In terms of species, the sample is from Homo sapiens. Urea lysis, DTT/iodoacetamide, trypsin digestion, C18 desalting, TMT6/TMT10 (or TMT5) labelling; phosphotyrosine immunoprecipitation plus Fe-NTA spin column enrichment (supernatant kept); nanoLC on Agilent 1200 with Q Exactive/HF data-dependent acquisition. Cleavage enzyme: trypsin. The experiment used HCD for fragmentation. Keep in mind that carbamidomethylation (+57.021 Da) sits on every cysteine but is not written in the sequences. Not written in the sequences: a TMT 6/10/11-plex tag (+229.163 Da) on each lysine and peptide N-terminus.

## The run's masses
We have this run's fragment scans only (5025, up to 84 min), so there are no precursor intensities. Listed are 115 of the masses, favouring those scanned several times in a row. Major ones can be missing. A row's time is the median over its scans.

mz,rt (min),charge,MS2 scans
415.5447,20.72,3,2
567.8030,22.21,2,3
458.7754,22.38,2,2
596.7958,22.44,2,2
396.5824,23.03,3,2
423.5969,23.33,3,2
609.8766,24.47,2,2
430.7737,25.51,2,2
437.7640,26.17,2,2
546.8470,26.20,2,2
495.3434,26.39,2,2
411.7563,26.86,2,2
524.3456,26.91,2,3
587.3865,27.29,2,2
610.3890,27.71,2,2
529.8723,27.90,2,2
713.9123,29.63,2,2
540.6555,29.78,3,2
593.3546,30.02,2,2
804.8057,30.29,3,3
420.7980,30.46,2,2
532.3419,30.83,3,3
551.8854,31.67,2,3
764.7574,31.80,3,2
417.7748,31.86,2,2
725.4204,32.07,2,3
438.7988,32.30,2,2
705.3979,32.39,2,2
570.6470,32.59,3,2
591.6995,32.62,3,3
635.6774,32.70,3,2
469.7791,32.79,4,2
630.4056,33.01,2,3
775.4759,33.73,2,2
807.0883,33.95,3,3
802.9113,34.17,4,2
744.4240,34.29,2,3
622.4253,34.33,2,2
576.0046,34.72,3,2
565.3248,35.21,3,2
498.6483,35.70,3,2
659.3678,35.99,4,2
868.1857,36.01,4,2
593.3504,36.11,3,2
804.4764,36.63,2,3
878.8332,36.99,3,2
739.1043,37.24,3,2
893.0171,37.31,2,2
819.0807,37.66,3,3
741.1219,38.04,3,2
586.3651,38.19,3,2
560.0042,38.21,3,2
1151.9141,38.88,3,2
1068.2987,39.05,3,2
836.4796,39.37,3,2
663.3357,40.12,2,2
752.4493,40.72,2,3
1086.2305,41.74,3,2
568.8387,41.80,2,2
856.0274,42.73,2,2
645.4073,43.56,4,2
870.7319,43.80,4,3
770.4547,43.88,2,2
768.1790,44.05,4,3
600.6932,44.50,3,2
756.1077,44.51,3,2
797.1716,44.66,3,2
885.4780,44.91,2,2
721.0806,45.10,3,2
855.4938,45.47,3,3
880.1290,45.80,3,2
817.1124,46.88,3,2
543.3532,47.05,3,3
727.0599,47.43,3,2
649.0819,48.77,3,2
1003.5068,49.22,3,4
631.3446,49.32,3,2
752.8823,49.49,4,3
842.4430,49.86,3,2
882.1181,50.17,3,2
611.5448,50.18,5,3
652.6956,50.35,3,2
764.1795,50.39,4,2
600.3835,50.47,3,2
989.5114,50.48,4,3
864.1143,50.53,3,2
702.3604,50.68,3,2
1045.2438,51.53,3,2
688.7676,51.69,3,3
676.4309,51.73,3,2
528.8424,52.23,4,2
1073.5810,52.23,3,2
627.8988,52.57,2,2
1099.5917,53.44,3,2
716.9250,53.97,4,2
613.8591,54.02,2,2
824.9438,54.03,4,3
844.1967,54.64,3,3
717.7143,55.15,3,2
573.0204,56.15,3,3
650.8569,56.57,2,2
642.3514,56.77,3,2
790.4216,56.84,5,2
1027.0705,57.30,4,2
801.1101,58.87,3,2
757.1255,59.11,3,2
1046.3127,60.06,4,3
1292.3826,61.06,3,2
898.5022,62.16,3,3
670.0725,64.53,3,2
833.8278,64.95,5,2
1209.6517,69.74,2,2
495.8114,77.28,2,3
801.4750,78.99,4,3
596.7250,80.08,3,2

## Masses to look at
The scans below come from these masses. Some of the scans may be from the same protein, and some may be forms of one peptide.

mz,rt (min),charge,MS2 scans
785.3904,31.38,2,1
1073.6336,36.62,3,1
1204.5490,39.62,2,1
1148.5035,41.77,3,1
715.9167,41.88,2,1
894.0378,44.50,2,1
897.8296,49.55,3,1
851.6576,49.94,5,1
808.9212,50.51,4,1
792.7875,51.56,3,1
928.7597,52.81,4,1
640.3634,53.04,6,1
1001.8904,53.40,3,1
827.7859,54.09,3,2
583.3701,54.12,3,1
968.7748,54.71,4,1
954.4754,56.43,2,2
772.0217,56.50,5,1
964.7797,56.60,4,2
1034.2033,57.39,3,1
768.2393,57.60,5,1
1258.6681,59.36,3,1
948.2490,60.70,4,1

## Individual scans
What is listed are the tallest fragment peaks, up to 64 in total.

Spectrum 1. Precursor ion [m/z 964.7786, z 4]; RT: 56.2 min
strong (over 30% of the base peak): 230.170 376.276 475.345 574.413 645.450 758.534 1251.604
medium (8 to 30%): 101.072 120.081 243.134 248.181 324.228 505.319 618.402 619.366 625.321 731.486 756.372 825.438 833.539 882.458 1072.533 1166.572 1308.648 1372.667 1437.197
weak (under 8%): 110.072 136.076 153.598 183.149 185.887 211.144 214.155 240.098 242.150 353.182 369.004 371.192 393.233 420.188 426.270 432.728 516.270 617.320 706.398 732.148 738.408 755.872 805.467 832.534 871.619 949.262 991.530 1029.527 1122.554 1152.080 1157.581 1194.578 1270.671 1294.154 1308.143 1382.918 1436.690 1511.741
Best hit: YMTISGFQIEETIDRETSGNLEQLLLAVVK
Confidence in the match: high, 99%
Protein: Annexin A5 (ANXA5, P08758)
Assignments: 376.276 y1; 645.450 y4; 475.345 y2; 574.413 y3; 758.534 y5; 230.170 cleaved tag; 1251.604 b20++; 1372.667 b22++; 120.081 imm. F; 882.458 b6; 101.072 imm. Q; 625.321 b3; 1308.648 b21++ isotope; 1437.197 b23++ isotope; 825.438 b5; 243.134 internal IE; 1436.690 b23++; 738.408 b4; 136.076 imm. Y; 393.233 b1; 214.155 internal QI-CO; 1157.581 b8; 420.188 internal SGFQ; 1270.671 b9; 353.182 internal QIE-H2O; 1029.527 b7; 242.150 internal QI; 1122.554 b17++; 1511.741 b11-NH3; 871.619 y6; 1308.143 b21++; 1194.578 b19++; 371.192 internal QIE

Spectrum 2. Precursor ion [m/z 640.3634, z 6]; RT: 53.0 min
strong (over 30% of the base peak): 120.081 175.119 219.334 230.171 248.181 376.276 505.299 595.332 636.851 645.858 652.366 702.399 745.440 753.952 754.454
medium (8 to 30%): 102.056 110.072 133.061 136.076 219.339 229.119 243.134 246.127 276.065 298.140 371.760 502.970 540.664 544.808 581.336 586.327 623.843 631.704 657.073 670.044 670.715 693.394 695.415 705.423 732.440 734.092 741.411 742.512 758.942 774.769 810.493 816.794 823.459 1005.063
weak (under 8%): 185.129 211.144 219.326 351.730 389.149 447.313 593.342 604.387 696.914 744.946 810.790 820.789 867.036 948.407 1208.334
Best hit: KDGNASGTTLLEALDCILPPTRPTDKPLR
Confidence in the match: high, 99%
Protein: Elongation factor 1-alpha 1 (EEF1A1, P68104) (or a close relative)
Assignments: 636.851 b9-H2O++; 702.399 b10++; 754.454 y11++ isotope; 753.952 y11++; 645.858 b9++; 175.119 y1; 595.332 b8++; 745.440 y11-NH3++; 230.171 cleaved tag; 276.065 internal DC; 502.970 y11+++; 693.394 b10-H2O++; 544.808 b7++; 742.512 y4; 810.493 y12++; 586.327 b8-H2O++; 540.664 y12+++; 631.704 y14+++; 243.134 internal LE; 102.056 imm. E; 371.760 y4++; 670.044 y15+++; 823.459 b12++; 705.423 y10++; 758.942 b11++; 229.119 internal LD; 867.036 y13++; 744.946 y11-H2O++; 211.144 internal LP; 351.730 b2++; 696.914 y10-NH3++; 185.129 internal AL; 389.149 internal LDC

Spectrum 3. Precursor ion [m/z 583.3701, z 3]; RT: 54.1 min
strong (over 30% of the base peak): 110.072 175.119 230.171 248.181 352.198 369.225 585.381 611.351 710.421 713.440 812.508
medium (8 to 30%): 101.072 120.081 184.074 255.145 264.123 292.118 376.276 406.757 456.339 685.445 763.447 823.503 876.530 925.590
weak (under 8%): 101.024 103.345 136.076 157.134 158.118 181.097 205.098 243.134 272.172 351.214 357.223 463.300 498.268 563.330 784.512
Best hit: LLEQVLLVLEPPR
Confidence in the match: high, 99%
Protein: Nucleolar protein 9 (NOP9, Q86U38)
Assignments: 713.440 b4; 369.225 y3; 812.508 b5; 230.171 cleaved tag; 585.381 b3; 175.119 y1; 710.421 y6; 352.198 y3-NH3; 611.351 y5; 456.339 b2; 925.590 b6; 823.503 y7; 101.072 imm. Q; 255.145 y2-NH3; 685.445 a4; 498.268 y4; 784.512 a5; 351.214 y3-H2O; 243.134 internal LE; 272.172 y2

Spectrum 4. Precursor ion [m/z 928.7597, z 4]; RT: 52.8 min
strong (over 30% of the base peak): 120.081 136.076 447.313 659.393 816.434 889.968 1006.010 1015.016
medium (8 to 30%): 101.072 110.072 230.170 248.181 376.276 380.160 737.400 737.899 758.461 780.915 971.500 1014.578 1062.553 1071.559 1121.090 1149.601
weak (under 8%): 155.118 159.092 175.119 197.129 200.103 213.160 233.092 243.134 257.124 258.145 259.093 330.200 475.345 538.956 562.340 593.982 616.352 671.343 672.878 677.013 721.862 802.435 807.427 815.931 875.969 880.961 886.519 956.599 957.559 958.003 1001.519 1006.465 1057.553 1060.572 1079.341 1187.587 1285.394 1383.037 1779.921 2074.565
Best hit: ASLDRPFTNLESAFYSIVGLSSLGAQVPDAK
Confidence in the match: high, 99%
Protein: Dolichyl-diphosphooligosaccharide--protein glycosyltransferase subunit 2 (RPN2, P04844)
Assignments: 659.393 y4; 816.434 b13++; 889.968 b14++; 447.313 y2; 1006.010 b16-H2O++; 1015.016 b16++; 120.081 imm. F; 136.076 imm. Y; 376.276 y1; 971.500 b15++; 230.170 cleaved tag; 1062.553 b17-H2O++; 1014.578 y8; 1149.601 b19++; 1071.559 b17++; 758.461 y5; 780.915 b12++; 737.899 b11++ isotope; 101.072 imm. Q; 737.400 b11++; 1121.090 b18++; 807.427 b13-H2O++; 330.200 y4++; 258.145 internal GLS; 886.519 y6; 200.103 internal AQ; 562.340 y3; 257.124 internal GAQ; 957.559 y7; 243.134 internal LE; 672.878 b10++; 213.160 internal IV; 197.129 internal VP; 880.961 b14-H2O++; 616.352 b4

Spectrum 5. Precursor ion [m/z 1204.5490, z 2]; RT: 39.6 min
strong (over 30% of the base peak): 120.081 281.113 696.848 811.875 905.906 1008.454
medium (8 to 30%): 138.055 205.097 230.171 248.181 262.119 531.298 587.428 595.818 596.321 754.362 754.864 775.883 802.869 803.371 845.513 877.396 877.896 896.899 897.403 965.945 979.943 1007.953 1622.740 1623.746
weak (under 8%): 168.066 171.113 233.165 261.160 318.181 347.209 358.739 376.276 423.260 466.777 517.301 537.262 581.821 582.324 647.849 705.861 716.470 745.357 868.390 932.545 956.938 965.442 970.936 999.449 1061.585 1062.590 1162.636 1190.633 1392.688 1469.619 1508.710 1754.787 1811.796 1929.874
Best hit: KEESEESDDDMGFGLFD
Confidence in the match: high, 99%
Protein: Large ribosomal subunit protein P2 (RPLP2, P05387) (or a close relative)
Assignments: 811.875 b10++; 120.081 imm. F; 905.906 b12++; 1008.454 b14++ isotope; 696.848 b8++; 281.113 y2; 754.864 b9++ isotope; 230.171 cleaved tag; 754.362 b9++; 877.896 b11++ isotope; 1623.746 b10 isotope; 877.396 b11++; 1007.953 b14++; 262.119 internal GFG; 897.403 b12-H2O++ isotope; 1622.740 b10; 205.097 internal GF; 845.513 b3; 802.869 b10-H2O++; 896.899 b12-H2O++; 587.428 b1; 1392.688 b8; 1162.636 a6; 1190.633 b6; 970.936 b13-NH3++; 318.181 internal FGL; 261.160 internal LF; 233.165 internal LF-CO; 1062.590 b5 isotope; 745.357 b9-H2O++; 868.390 b11-H2O++; 1061.585 b5; 716.470 b2; 171.113 internal GL; 932.545 b4

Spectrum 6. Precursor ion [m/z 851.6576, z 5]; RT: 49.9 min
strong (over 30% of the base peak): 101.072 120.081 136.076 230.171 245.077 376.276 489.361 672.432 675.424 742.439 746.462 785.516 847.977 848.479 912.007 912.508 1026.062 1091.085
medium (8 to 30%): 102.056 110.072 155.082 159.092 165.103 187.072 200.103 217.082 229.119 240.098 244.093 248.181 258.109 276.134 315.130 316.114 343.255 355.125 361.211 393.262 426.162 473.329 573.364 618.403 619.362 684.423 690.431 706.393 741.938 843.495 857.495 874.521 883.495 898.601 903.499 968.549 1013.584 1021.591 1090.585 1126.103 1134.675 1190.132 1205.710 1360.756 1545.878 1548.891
Best hit: MLVVLLQANRDPDAGIDEAQVEQDAQALFQAGELK
Confidence in the match: high, 99%
Protein: Annexin A5 (ANXA5, P08758)
Assignments: 675.424 y4; 376.276 y1; 912.508 b15++ isotope; 120.081 imm. F; 912.007 b15++; 489.361 y2; 746.462 y5; 101.072 imm. Q; 230.171 cleaved tag; 848.479 b13++ isotope; 672.432 b4; 847.977 b13++; 785.516 b5; 245.077 internal DE; 742.439 b11++ isotope; 1026.062 b17++; 1091.085 b18++ isotope; 968.549 b16++; 618.403 y3; 741.938 b11++; 200.103 internal QA; 1021.591 y7; 883.495 b14++; 573.364 b3; 276.134 internal FQ; 102.056 imm. E; 874.521 y6; 244.093 internal QD; 1126.103 b19++; 315.130 internal QDA; 1090.585 b18++; 1190.132 b20++; 240.098 internal EQ-H2O; 684.423 b10++; 361.211 b1; 316.114 internal DEA; 187.072 internal DA; 1134.675 y8; 898.601 b6; 1205.710 y9; 857.495 y6-NH3; 217.082 internal DE-CO; 258.109 internal EQ; 229.119 internal ID; 903.499 b15-NH3++

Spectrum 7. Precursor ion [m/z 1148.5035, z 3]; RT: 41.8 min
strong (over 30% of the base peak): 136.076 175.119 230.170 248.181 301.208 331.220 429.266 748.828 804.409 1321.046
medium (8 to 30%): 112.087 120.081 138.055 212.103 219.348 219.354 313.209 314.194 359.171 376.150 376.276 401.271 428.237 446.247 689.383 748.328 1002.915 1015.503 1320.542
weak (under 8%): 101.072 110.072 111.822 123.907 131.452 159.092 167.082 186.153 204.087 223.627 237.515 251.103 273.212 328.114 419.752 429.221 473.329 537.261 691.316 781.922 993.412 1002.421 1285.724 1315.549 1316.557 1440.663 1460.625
Best hit: AQPYDPNFYDETYDYGGFTMMFDDRR
Confidence in the match: fairly high, 90%
Protein: Heterogeneous nuclear ribonucleoprotein K (HNRNPK, P61978)
Assignments: 804.409 b5; 429.266 b2; 175.119 y1; 301.208 b1; 331.220 y2; 230.170 cleaved tag; 1321.046 y21++ isotope; 748.828 y12++ isotope; 136.076 imm. Y; 120.081 imm. F; 748.328 y12++; 401.271 a2; 359.171 internal PNF; 212.103 internal PN; 376.150 internal PYD; 428.237 y3-H2O; 1320.542 y21++; 314.194 y2-NH3; 112.087 imm. R-NH3; 689.383 b4; 446.247 y3; 313.209 y2-H2O; 1015.503 b7; 1440.663 b10; 1316.557 y11-NH3 isotope; 273.212 a1; 1315.549 y11-NH3; 101.072 imm. Q; 1002.421 y16++; 691.316 y5-NH3; 993.412 y16-H2O++; 223.627 y3++; 429.221 y3-NH3

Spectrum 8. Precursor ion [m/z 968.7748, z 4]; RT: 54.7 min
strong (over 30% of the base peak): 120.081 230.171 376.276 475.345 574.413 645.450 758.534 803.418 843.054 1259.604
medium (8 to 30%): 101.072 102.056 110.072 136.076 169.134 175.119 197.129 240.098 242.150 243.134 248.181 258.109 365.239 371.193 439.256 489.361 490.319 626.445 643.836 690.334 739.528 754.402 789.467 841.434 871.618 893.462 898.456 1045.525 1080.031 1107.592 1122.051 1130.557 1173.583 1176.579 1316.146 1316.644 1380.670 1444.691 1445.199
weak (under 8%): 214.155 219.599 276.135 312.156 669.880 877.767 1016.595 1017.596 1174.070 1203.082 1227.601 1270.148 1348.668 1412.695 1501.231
Against scan 1, this peptide measures about 15.98 Da heavier. The peaks in common include that scan's y1, y2, y3, y4, y5 and y6. Moved by the same mass: scan 1's b4 to 754.402, b5 to 841.434, b6 to 898.456, b7 to 1045.525, b8 to 1173.583.
Best hit: YM(+15.99)TISGFQIEETIDRETSGNLEQLLLAVVK
Confidence in the match: high, 99%
Protein: Annexin A5 (ANXA5, P08758)
Assignments: 376.276 y1; 475.345 y2; 645.450 y4; 230.171 cleaved tag; 574.413 y3; 120.081 imm. F; 758.534 y5; 1259.604 b20++; 1445.199 b23++ isotope; 101.072 imm. Q; 1380.670 b22++; 1316.644 b21++ isotope; 1130.557 b17++; 1173.583 b8; 1080.031 b16++; 898.456 b6; 754.402 b4; 243.134 internal IE; 871.618 y6; 371.193 internal QIE; 1045.525 b7; 102.056 imm. E; 136.076 imm. Y; 1316.146 b21++; 258.109 internal EQ; 242.150 internal QI; 1444.691 b23++; 365.239 a1; 841.434 b5; 240.098 internal EQ-H2O; 1122.051 b17-NH3++; 276.135 internal FQ; 1501.231 b24++; 214.155 internal QI-CO; 1174.070 b18++

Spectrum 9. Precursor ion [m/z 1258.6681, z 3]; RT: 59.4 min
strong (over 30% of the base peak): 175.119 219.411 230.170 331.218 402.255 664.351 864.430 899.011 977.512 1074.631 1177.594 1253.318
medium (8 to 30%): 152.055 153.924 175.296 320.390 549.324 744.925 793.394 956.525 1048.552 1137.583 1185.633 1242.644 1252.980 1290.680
Best hit: TAFDEAIAELDTLNEDSYKDSTLIMQLLR
Confidence in the match: high, 99%
Protein: 14-3-3 protein theta (YWHAQ, P27348)
Assignments: 230.170 cleaved tag; 864.430 b6; 899.011 y13++; 664.351 b4; 1253.318 parent-NH3+++ isotope; 977.512 b7; 175.119 y1; 331.218 b1; 402.255 b2; 1177.594 b9; 1074.631 y9; 549.324 b3; 1048.552 b8; 793.394 b5; 1242.644 y19++; 956.525 y14++; 1290.680 b10; 1252.980 parent-NH3+++

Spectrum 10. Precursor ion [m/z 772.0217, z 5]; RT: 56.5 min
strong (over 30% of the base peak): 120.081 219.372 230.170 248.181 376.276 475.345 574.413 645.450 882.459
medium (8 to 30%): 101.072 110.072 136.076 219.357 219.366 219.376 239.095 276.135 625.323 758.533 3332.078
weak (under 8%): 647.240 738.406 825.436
Same neutral mass as scan 1, at another charge and at about the same time. Shared peaks include scan 1's b4, b5, b6, y1, y2, y3, y4 and y5.
Best hit: YMTISGFQIEETIDRETSGNLEQLLLAVVK
Confidence in the match: fairly high, 90%
Protein: Annexin A5 (ANXA5, P08758)
Assignments: 120.081 imm. F; 376.276 y1; 475.345 y2; 574.413 y3; 882.459 b6; 230.170 cleaved tag; 645.450 y4; 625.323 b3; 101.072 imm. Q; 758.533 y5; 276.135 internal FQ; 136.076 imm. Y; 825.436 b5; 738.406 b4

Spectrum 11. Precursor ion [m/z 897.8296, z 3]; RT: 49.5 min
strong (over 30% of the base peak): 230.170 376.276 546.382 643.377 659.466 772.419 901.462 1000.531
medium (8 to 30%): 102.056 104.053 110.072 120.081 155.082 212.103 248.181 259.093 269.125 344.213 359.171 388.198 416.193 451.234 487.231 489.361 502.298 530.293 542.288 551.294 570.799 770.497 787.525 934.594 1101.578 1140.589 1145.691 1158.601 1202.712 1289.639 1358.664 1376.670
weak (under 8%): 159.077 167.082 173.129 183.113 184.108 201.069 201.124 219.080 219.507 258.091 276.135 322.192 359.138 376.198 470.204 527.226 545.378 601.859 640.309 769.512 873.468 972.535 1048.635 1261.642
Best hit: NWIEEVTGMSIGPNFQLGLK
Confidence in the match: high, 99%
Protein: Calponin-3 (CNN3, Q15417)
Assignments: 546.382 y3; 901.462 b5; 659.466 y4; 376.276 y1; 772.419 b4; 643.377 b3; 230.170 cleaved tag; 1000.531 b6; 212.103 internal PN; 1202.712 y9; 1158.601 b8; 530.293 b2; 787.525 y5; 1145.691 y8; 104.053 imm. M; 120.081 imm. F; 489.361 y2; 344.213 b1; 1101.578 b7; 934.594 y6; 770.497 y5-NH3; 1358.664 b10-H2O; 102.056 imm. E; 269.125 internal GPN; 359.171 internal PNF; 1289.639 b9; 416.193 internal GPNF; 1376.670 b10; 487.231 internal PNFQ; 1140.589 b8-H2O; 155.082 internal GP; 502.298 a2; 259.093 internal EE; 873.468 a5; 201.124 internal VT; 201.069 internal MS-H2O; 972.535 a6; 1048.635 y7; 183.113 internal VT-H2O; 276.135 internal FQ; 219.080 internal MS; 184.108 internal PN-CO; 173.129 internal VT-CO; 159.077 internal TG; 601.859 y9++; 1261.642 a9

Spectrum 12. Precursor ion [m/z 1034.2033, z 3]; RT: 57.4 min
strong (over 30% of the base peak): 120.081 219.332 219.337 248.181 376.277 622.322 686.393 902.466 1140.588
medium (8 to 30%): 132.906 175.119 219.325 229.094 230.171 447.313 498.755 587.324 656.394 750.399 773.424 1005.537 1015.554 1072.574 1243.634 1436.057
Best hit: EEVVSELGNGIAAFESVPTAIYCFLR
Confidence in the match: fairly high, 90%
Protein: ADP-ribosylhydrolase ARH3 (ADPRS, Q9NX46)
Assignments: 1140.588 y9; 120.081 imm. F; 686.393 b4; 902.466 b6; 1243.634 b10; 230.171 cleaved tag; 1015.554 b7; 773.424 b5; 587.324 b3; 175.119 y1; 1072.574 b8; 229.094 internal GNG

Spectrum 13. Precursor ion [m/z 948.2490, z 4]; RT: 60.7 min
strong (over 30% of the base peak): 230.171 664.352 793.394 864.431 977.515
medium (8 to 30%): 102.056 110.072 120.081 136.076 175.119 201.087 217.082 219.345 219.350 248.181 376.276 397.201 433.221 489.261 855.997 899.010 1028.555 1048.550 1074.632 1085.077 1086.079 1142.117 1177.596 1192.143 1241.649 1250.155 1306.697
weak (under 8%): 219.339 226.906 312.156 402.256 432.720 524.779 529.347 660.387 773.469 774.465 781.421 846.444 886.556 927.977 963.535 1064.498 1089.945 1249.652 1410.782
Compared with scan 9, the neutral mass is about 15.98 Da heavier. Recurring here: scan 9's b2, b4, b5, b6, b7, b8, b9 and y1.
Best hit: TAFDEAIAELDTLNEDSYKDSTLIM(+15.99)QLLR
Confidence in the match: fairly high, 90%
Protein: 14-3-3 protein theta (YWHAQ, P27348)
Assignments: 864.431 b6; 793.394 b5; 664.352 b4; 977.515 b7; 230.171 cleaved tag; 1048.550 b8; 102.056 imm. E; 201.087 internal EA; 175.119 y1; 120.081 imm. F; 1177.596 b9; 1241.649 y19-H2O++; 136.076 imm. Y; 217.082 internal DT; 402.256 b2; 529.347 y4

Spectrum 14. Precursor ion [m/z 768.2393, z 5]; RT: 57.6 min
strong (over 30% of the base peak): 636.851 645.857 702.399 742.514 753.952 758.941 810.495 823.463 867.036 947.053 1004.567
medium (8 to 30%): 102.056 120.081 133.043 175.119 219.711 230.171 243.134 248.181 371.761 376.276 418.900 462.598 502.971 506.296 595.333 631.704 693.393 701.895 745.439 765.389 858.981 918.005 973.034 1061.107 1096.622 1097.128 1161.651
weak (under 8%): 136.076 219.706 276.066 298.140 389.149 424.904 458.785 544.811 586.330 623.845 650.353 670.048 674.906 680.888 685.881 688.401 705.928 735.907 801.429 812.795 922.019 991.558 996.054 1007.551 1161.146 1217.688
The same neutral mass as scan 2, at another charge, but 5 min later. Recurring here: scan 2's y4, y4++, y11++, y11+++, y12++, y13++, y14+++ and y15+++.
Best hit: KDGNASGTTLLEALDCILPPTRPTDKPLR
Confidence in the match: high, 99%
Protein: Elongation factor 1-alpha 1 (EEF1A1, P68104) (or a close relative)
Assignments: 702.399 b10++; 753.952 y11++; 645.857 b9++; 823.463 b12++; 758.941 b11++; 636.851 b9-H2O++; 810.495 y12++; 1004.567 y15++; 742.514 y4; 947.053 y14++; 867.036 y13++; 1061.107 y16++; 1097.128 y17++ isotope; 858.981 b13++; 595.333 b8++; 745.439 y11-NH3++; 230.171 cleaved tag; 371.761 y4++; 243.134 internal LE; 973.034 b15++; 502.971 y11+++; 133.043 imm. C(cam); 1096.622 y17++; 102.056 imm. E; 693.393 b10-H2O++; 175.119 y1; 631.704 y14+++; 1161.146 y18++; 996.054 y15-NH3++; 1217.688 y19++; 544.811 b7++; 586.330 b8-H2O++; 670.048 y15+++; 389.149 internal LDC; 276.066 internal DC

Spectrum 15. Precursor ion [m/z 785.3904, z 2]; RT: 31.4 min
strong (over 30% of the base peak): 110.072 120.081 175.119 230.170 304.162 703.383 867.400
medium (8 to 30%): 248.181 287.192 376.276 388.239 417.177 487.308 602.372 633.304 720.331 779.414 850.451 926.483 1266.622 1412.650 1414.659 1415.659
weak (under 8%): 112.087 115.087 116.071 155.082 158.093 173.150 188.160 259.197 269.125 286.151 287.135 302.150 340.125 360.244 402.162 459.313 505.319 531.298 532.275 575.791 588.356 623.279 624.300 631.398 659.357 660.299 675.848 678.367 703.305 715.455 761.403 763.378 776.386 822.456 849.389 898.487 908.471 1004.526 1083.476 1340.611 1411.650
Best hit: GTVTDFPGFDER
Confidence in the match: high, 99%
Protein: Annexin A5 (ANXA5, P08758)
Assignments: 304.162 y2; 703.383 b5; 867.400 y7; 175.119 y1; 230.170 cleaved tag; 120.081 imm. F; 850.451 b6; 388.239 b2; 417.177 internal DFPG; 487.308 b3; 720.331 y6; 287.192 b1; 1266.622 b10; 360.244 a2; 459.313 a3; 703.305 y6-NH3; 822.456 a6; 588.356 b4; 155.082 internal PG; 287.135 y2-NH3; 1083.476 y9; 112.087 imm. R-NH3; 158.093 y1-NH3; 1004.526 b8; 286.151 y2-H2O; 302.150 internal FPG; 259.197 a1; 849.389 y7-H2O; 402.162 y3-NH3; 623.279 y5; 776.386 parent-H2O++

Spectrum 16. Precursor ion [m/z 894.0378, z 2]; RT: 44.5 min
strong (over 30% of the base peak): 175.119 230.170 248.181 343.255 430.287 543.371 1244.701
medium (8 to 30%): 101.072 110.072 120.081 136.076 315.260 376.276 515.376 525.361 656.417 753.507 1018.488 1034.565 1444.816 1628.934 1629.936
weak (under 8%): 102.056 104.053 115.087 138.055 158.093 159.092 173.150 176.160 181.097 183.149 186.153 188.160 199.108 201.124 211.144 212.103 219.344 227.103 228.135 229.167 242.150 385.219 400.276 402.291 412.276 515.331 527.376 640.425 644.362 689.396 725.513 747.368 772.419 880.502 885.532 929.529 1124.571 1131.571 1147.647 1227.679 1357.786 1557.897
Best hit: no confident match

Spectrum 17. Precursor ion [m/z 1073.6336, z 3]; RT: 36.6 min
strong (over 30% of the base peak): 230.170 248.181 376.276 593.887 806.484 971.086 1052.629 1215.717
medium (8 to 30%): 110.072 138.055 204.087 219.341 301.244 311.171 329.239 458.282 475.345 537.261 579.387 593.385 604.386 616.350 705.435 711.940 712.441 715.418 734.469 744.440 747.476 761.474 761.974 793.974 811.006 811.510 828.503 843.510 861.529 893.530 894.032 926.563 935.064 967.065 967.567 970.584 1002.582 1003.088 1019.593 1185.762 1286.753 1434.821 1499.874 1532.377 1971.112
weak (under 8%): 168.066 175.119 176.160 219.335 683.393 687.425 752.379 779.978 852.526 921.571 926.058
Best hit: VETGVLKPGM(+15.99)VVTFAPVNVTTEVK
Confidence in the match: high, 98%
Protein: Elongation factor 1-alpha 1 (EEF1A1, P68104) (or a close relative)
Assignments: 230.170 cleaved tag; 376.276 y1; 1215.717 y9; 593.887 b7++ isotope; 806.484 y5; 475.345 y2; 593.385 b7++; 1003.088 b15++ isotope; 1185.762 b7; 329.239 b1; 1286.753 y10; 894.032 b13++ isotope; 311.171 internal PVN; 705.435 y4; 604.386 y3; 967.567 b14++ isotope; 301.244 a1; 1002.582 b15++; 458.282 b2; 1019.593 y7; 828.503 b6; 715.418 b5; 616.350 b4; 893.530 b13++; 967.065 b14++; 687.425 y4-H2O

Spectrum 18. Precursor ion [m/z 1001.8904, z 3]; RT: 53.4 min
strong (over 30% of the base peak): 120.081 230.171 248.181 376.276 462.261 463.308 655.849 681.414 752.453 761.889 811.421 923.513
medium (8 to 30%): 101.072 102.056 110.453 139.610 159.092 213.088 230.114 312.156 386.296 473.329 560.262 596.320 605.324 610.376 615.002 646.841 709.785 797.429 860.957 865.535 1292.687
Best hit: GIHSAIDASQTPDVVFASILAAFSK
Confidence in the match: high, 99%
Protein: Adenylate kinase 2, mitochondrial (AK2, P54819)
Assignments: 230.171 cleaved tag; 376.276 y1; 120.081 imm. F; 752.453 y5; 761.889 b13++; 462.261 b7++; 681.414 y4; 463.308 y2; 655.849 b11++; 923.513 b7; 811.421 b14++; 213.088 internal PD; 865.535 y6; 101.072 imm. Q; 1292.687 b11-H2O; 610.376 y3; 596.320 b10-H2O++; 860.957 b15++; 605.324 b10++; 646.841 b11-H2O++; 312.156 internal PDV; 230.114 internal QT

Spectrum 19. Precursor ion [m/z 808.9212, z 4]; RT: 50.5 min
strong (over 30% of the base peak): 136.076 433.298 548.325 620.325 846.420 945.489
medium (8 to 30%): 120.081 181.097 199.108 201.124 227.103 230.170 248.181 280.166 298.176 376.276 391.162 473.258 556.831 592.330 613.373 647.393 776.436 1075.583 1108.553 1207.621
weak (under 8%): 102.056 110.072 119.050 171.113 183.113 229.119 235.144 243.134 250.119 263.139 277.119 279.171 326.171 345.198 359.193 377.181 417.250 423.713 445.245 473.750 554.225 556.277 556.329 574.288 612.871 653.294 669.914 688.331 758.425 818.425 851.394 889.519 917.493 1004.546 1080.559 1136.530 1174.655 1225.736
Best hit: DQFPEVYVPTVFENYVADIEVDGK as its M+1 isotope
Confidence in the match: fairly high, 90%
Protein: Transforming protein RhoA (RHOA, P61586)
Assignments: 136.076 imm. Y; 433.298 y2; 846.420 b5; 945.489 b6; 548.325 y3; 620.325 b3; 1108.553 b7; 647.393 y4; 776.436 y5; 120.081 imm. F; 230.170 cleaved tag; 1207.621 b8; 181.097 internal PT-H2O; 280.166 internal VPT-H2O; 227.103 internal PE; 376.276 y1; 473.258 b2; 199.108 internal PT; 1075.583 y8; 298.176 internal VPT; 201.124 internal TV; 391.162 internal FEN; 592.330 a3; 917.493 a6; 235.144 internal VY-CO; 889.519 y6; 574.288 internal PTVFE; 171.113 internal VA; 688.331 internal PTVFEN; 345.198 b1; 1004.546 y7; 229.119 internal EV; 277.119 internal FE; 1174.655 y9; 818.425 a5; 243.134 internal IE; 102.056 imm. E; 183.113 internal TV-H2O; 377.181 internal NYV; 326.171 internal PEV; 758.425 y5-H2O; 1080.559 a7; 445.245 internal PTVF; 263.139 internal VY; 554.225 internal FENY

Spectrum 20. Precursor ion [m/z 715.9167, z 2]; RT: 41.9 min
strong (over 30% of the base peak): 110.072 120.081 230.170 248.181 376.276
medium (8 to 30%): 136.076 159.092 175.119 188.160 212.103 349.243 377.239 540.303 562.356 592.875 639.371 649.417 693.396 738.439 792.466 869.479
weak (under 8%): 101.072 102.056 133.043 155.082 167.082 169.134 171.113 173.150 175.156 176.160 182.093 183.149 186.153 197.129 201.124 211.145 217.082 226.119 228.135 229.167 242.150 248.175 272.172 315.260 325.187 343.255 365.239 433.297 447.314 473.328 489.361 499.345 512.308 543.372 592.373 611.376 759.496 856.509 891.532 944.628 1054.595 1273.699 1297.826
Best hit: FYVVMWK
Confidence in the match: high, 99%
Protein: Thrombospondin-1 (THBS1, P07996) (or a close relative)
Assignments: 230.170 cleaved tag; 120.081 imm. F; 376.276 y1; 540.303 b2; 377.239 b1; 159.092 imm. W; 136.076 imm. Y; 738.439 b4; 639.371 b3; 562.356 y2; 869.479 b5; 693.396 y3; 792.466 y4; 349.243 a1; 891.532 y5; 611.376 a3; 512.308 a2; 1054.595 y6

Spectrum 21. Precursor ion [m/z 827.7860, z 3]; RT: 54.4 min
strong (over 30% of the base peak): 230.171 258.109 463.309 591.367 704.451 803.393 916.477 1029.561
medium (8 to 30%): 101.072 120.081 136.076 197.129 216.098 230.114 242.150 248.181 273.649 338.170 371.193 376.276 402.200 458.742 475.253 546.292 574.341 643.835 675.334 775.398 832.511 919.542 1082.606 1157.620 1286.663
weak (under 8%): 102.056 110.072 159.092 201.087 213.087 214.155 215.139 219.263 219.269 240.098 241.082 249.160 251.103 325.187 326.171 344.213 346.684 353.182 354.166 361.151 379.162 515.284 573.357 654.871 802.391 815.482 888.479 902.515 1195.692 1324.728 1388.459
Best hit: NMAEQIIQEIYSQIQSK
Confidence in the match: high, 99%
Protein: Transketolase (TKT, P29401)
Assignments: 803.393 b5; 916.477 b6; 591.367 y3; 463.309 y2; 1029.561 b7; 258.109 internal EQ; 230.171 cleaved tag; 704.451 y4; 675.334 b4; 376.276 y1; 101.072 imm. Q; 242.150 internal QI; 1082.606 y7; 919.542 y6; 371.193 internal EQI; 136.076 imm. Y; 1286.663 b9; 546.292 b3; 832.511 y5; 216.098 internal SQ; 1157.620 b8; 574.341 y3-NH3; 475.253 b2; 230.114 internal EQ-CO; 775.398 a5; 102.056 imm. E; 888.479 a6; 240.098 internal EQ-H2O; 573.357 y3-H2O; 214.155 internal QI-CO; 251.103 internal YS; 815.482 y5-NH3; 1324.728 y9; 1195.692 y8; 344.213 b1; 902.515 y6-NH3; 379.162 internal YSQ; 353.182 internal EQI-H2O; 361.151 internal YSQ-H2O; 201.087 internal AE

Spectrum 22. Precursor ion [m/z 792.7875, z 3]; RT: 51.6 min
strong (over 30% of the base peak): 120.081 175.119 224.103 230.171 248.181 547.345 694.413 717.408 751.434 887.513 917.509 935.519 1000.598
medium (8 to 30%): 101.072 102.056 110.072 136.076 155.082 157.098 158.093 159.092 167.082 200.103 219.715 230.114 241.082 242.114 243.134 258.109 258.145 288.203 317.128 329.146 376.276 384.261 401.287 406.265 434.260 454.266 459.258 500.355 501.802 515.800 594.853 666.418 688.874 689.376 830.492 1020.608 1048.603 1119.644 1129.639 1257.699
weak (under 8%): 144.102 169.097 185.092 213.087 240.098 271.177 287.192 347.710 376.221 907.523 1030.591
Best hit: GFLFGPSLAQELGLGCVLIR
Confidence in the match: high, 99%
Protein: Adenine phosphoribosyltransferase (APRT, P07741)
Assignments: 887.513 y8; 751.434 b5; 175.119 y1; 694.413 b4; 717.408 y6; 547.345 b3; 935.519 b7; 917.509 b7-H2O; 120.081 imm. F; 224.103 internal GPS-H2O; 1000.598 y9; 230.171 cleaved tag; 434.260 b2; 1048.603 b8; 258.109 internal QE; 101.072 imm. Q; 1119.644 b9; 200.103 internal AQ; 830.492 y7; 1129.639 y10; 167.082 internal PS-H2O; 288.203 y2; 1257.699 y11; 401.287 y3; 1020.608 a8; 242.114 internal GPS; 500.355 y4; 384.261 y3-NH3; 155.082 internal GP; 406.265 a2; 666.418 a4; 102.056 imm. E; 157.098 internal PS-CO; 158.093 y1-NH3; 230.114 internal QE-CO; 329.146 internal AQE; 317.128 internal GCV; 243.134 internal EL; 1030.591 b8-H2O; 240.098 internal QE-H2O; 271.177 y2-NH3; 907.523 a7; 185.092 internal PS; 287.192 b1

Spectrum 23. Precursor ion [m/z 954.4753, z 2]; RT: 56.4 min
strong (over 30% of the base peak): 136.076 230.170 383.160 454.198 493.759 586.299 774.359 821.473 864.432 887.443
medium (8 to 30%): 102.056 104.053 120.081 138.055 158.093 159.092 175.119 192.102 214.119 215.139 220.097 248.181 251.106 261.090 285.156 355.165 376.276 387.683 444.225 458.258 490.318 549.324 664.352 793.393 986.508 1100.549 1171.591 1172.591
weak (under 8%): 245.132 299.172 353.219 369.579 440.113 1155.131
Best hit: NNSNDIVNAIMELTM
Confidence in the match: high, 99%
Protein: Nascent polypeptide-associated complex subunit alpha (NACA, Q13765)
Assignments: 230.170 cleaved tag; 774.359 b5; 887.443 b6; 986.508 b7; 1171.591 b9; 458.258 b2; 102.056 imm. E; 1100.549 b8; 251.106 y2; 104.053 imm. M

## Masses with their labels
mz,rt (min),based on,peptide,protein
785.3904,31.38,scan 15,GTVTDFPGFDER,ANXA5
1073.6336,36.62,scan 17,VETGVLKPGM(+15.99)VVTFAPVNVTTEVK,EEF1A1 (or a close relative)
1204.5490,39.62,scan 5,KEESEESDDDMGFGLFD,RPLP2 (or a close relative)
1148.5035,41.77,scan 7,AQPYDPNFYDETYDYGGFTMMFDDRR,HNRNPK
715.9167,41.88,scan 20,FYVVMWK,THBS1 (or a close relative)
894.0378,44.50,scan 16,unknown,-
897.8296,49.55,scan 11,NWIEEVTGMSIGPNFQLGLK,CNN3
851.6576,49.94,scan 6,MLVVLLQANRDPDAGIDEAQVEQDAQALFQAGELK,ANXA5
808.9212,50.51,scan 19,DQFPEVYVPTVFENYVADIEVDGK as its M+1 isotope,RHOA
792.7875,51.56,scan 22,GFLFGPSLAQELGLGCVLIR,APRT
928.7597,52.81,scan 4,ASLDRPFTNLESAFYSIVGLSSLGAQVPDAK,RPN2
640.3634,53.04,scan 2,KDGNASGTTLLEALDCILPPTRPTDKPLR,EEF1A1 (or a close relative)
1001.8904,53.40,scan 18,GIHSAIDASQTPDVVFASILAAFSK,AK2
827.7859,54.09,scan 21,NMAEQIIQEIYSQIQSK,TKT
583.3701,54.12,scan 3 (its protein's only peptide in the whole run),LLEQVLLVLEPPR,NOP9 (rests on one peptide)
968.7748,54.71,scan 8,YM(+15.99)TISGFQIEETIDRETSGNLEQLLLAVVK,ANXA5
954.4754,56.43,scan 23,NNSNDIVNAIMELTM,NACA
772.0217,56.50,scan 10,YMTISGFQIEETIDRETSGNLEQLLLAVVK,ANXA5
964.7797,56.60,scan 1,YMTISGFQIEETIDRETSGNLEQLLLAVVK,ANXA5
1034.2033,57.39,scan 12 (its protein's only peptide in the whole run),EEVVSELGNGIAAFESVPTAIYCFLR,ADPRS (rests on one peptide)
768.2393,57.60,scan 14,KDGNASGTTLLEALDCILPPTRPTDKPLR,EEF1A1 (or a close relative)
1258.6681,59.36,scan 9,TAFDEAIAELDTLNEDSYKDSTLIMQLLR,YWHAQ
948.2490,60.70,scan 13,TAFDEAIAELDTLNEDSYKDSTLIM(+15.99)QLLR,YWHAQ

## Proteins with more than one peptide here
- Scans 1, 6, 8, 10 and 15: 3 peptides of Annexin A5 (ANXA5, P08758). These scans cover residues 7-18, 152-186 and 213-242 of its 320 residues.
- Scans 2, 14 and 17: 2 peptides of Elongation factor 1-alpha 1 (EEF1A1, P68104). These scans cover residues 219-247 and 267-290 of its 462 residues. Each could also come from a close relative.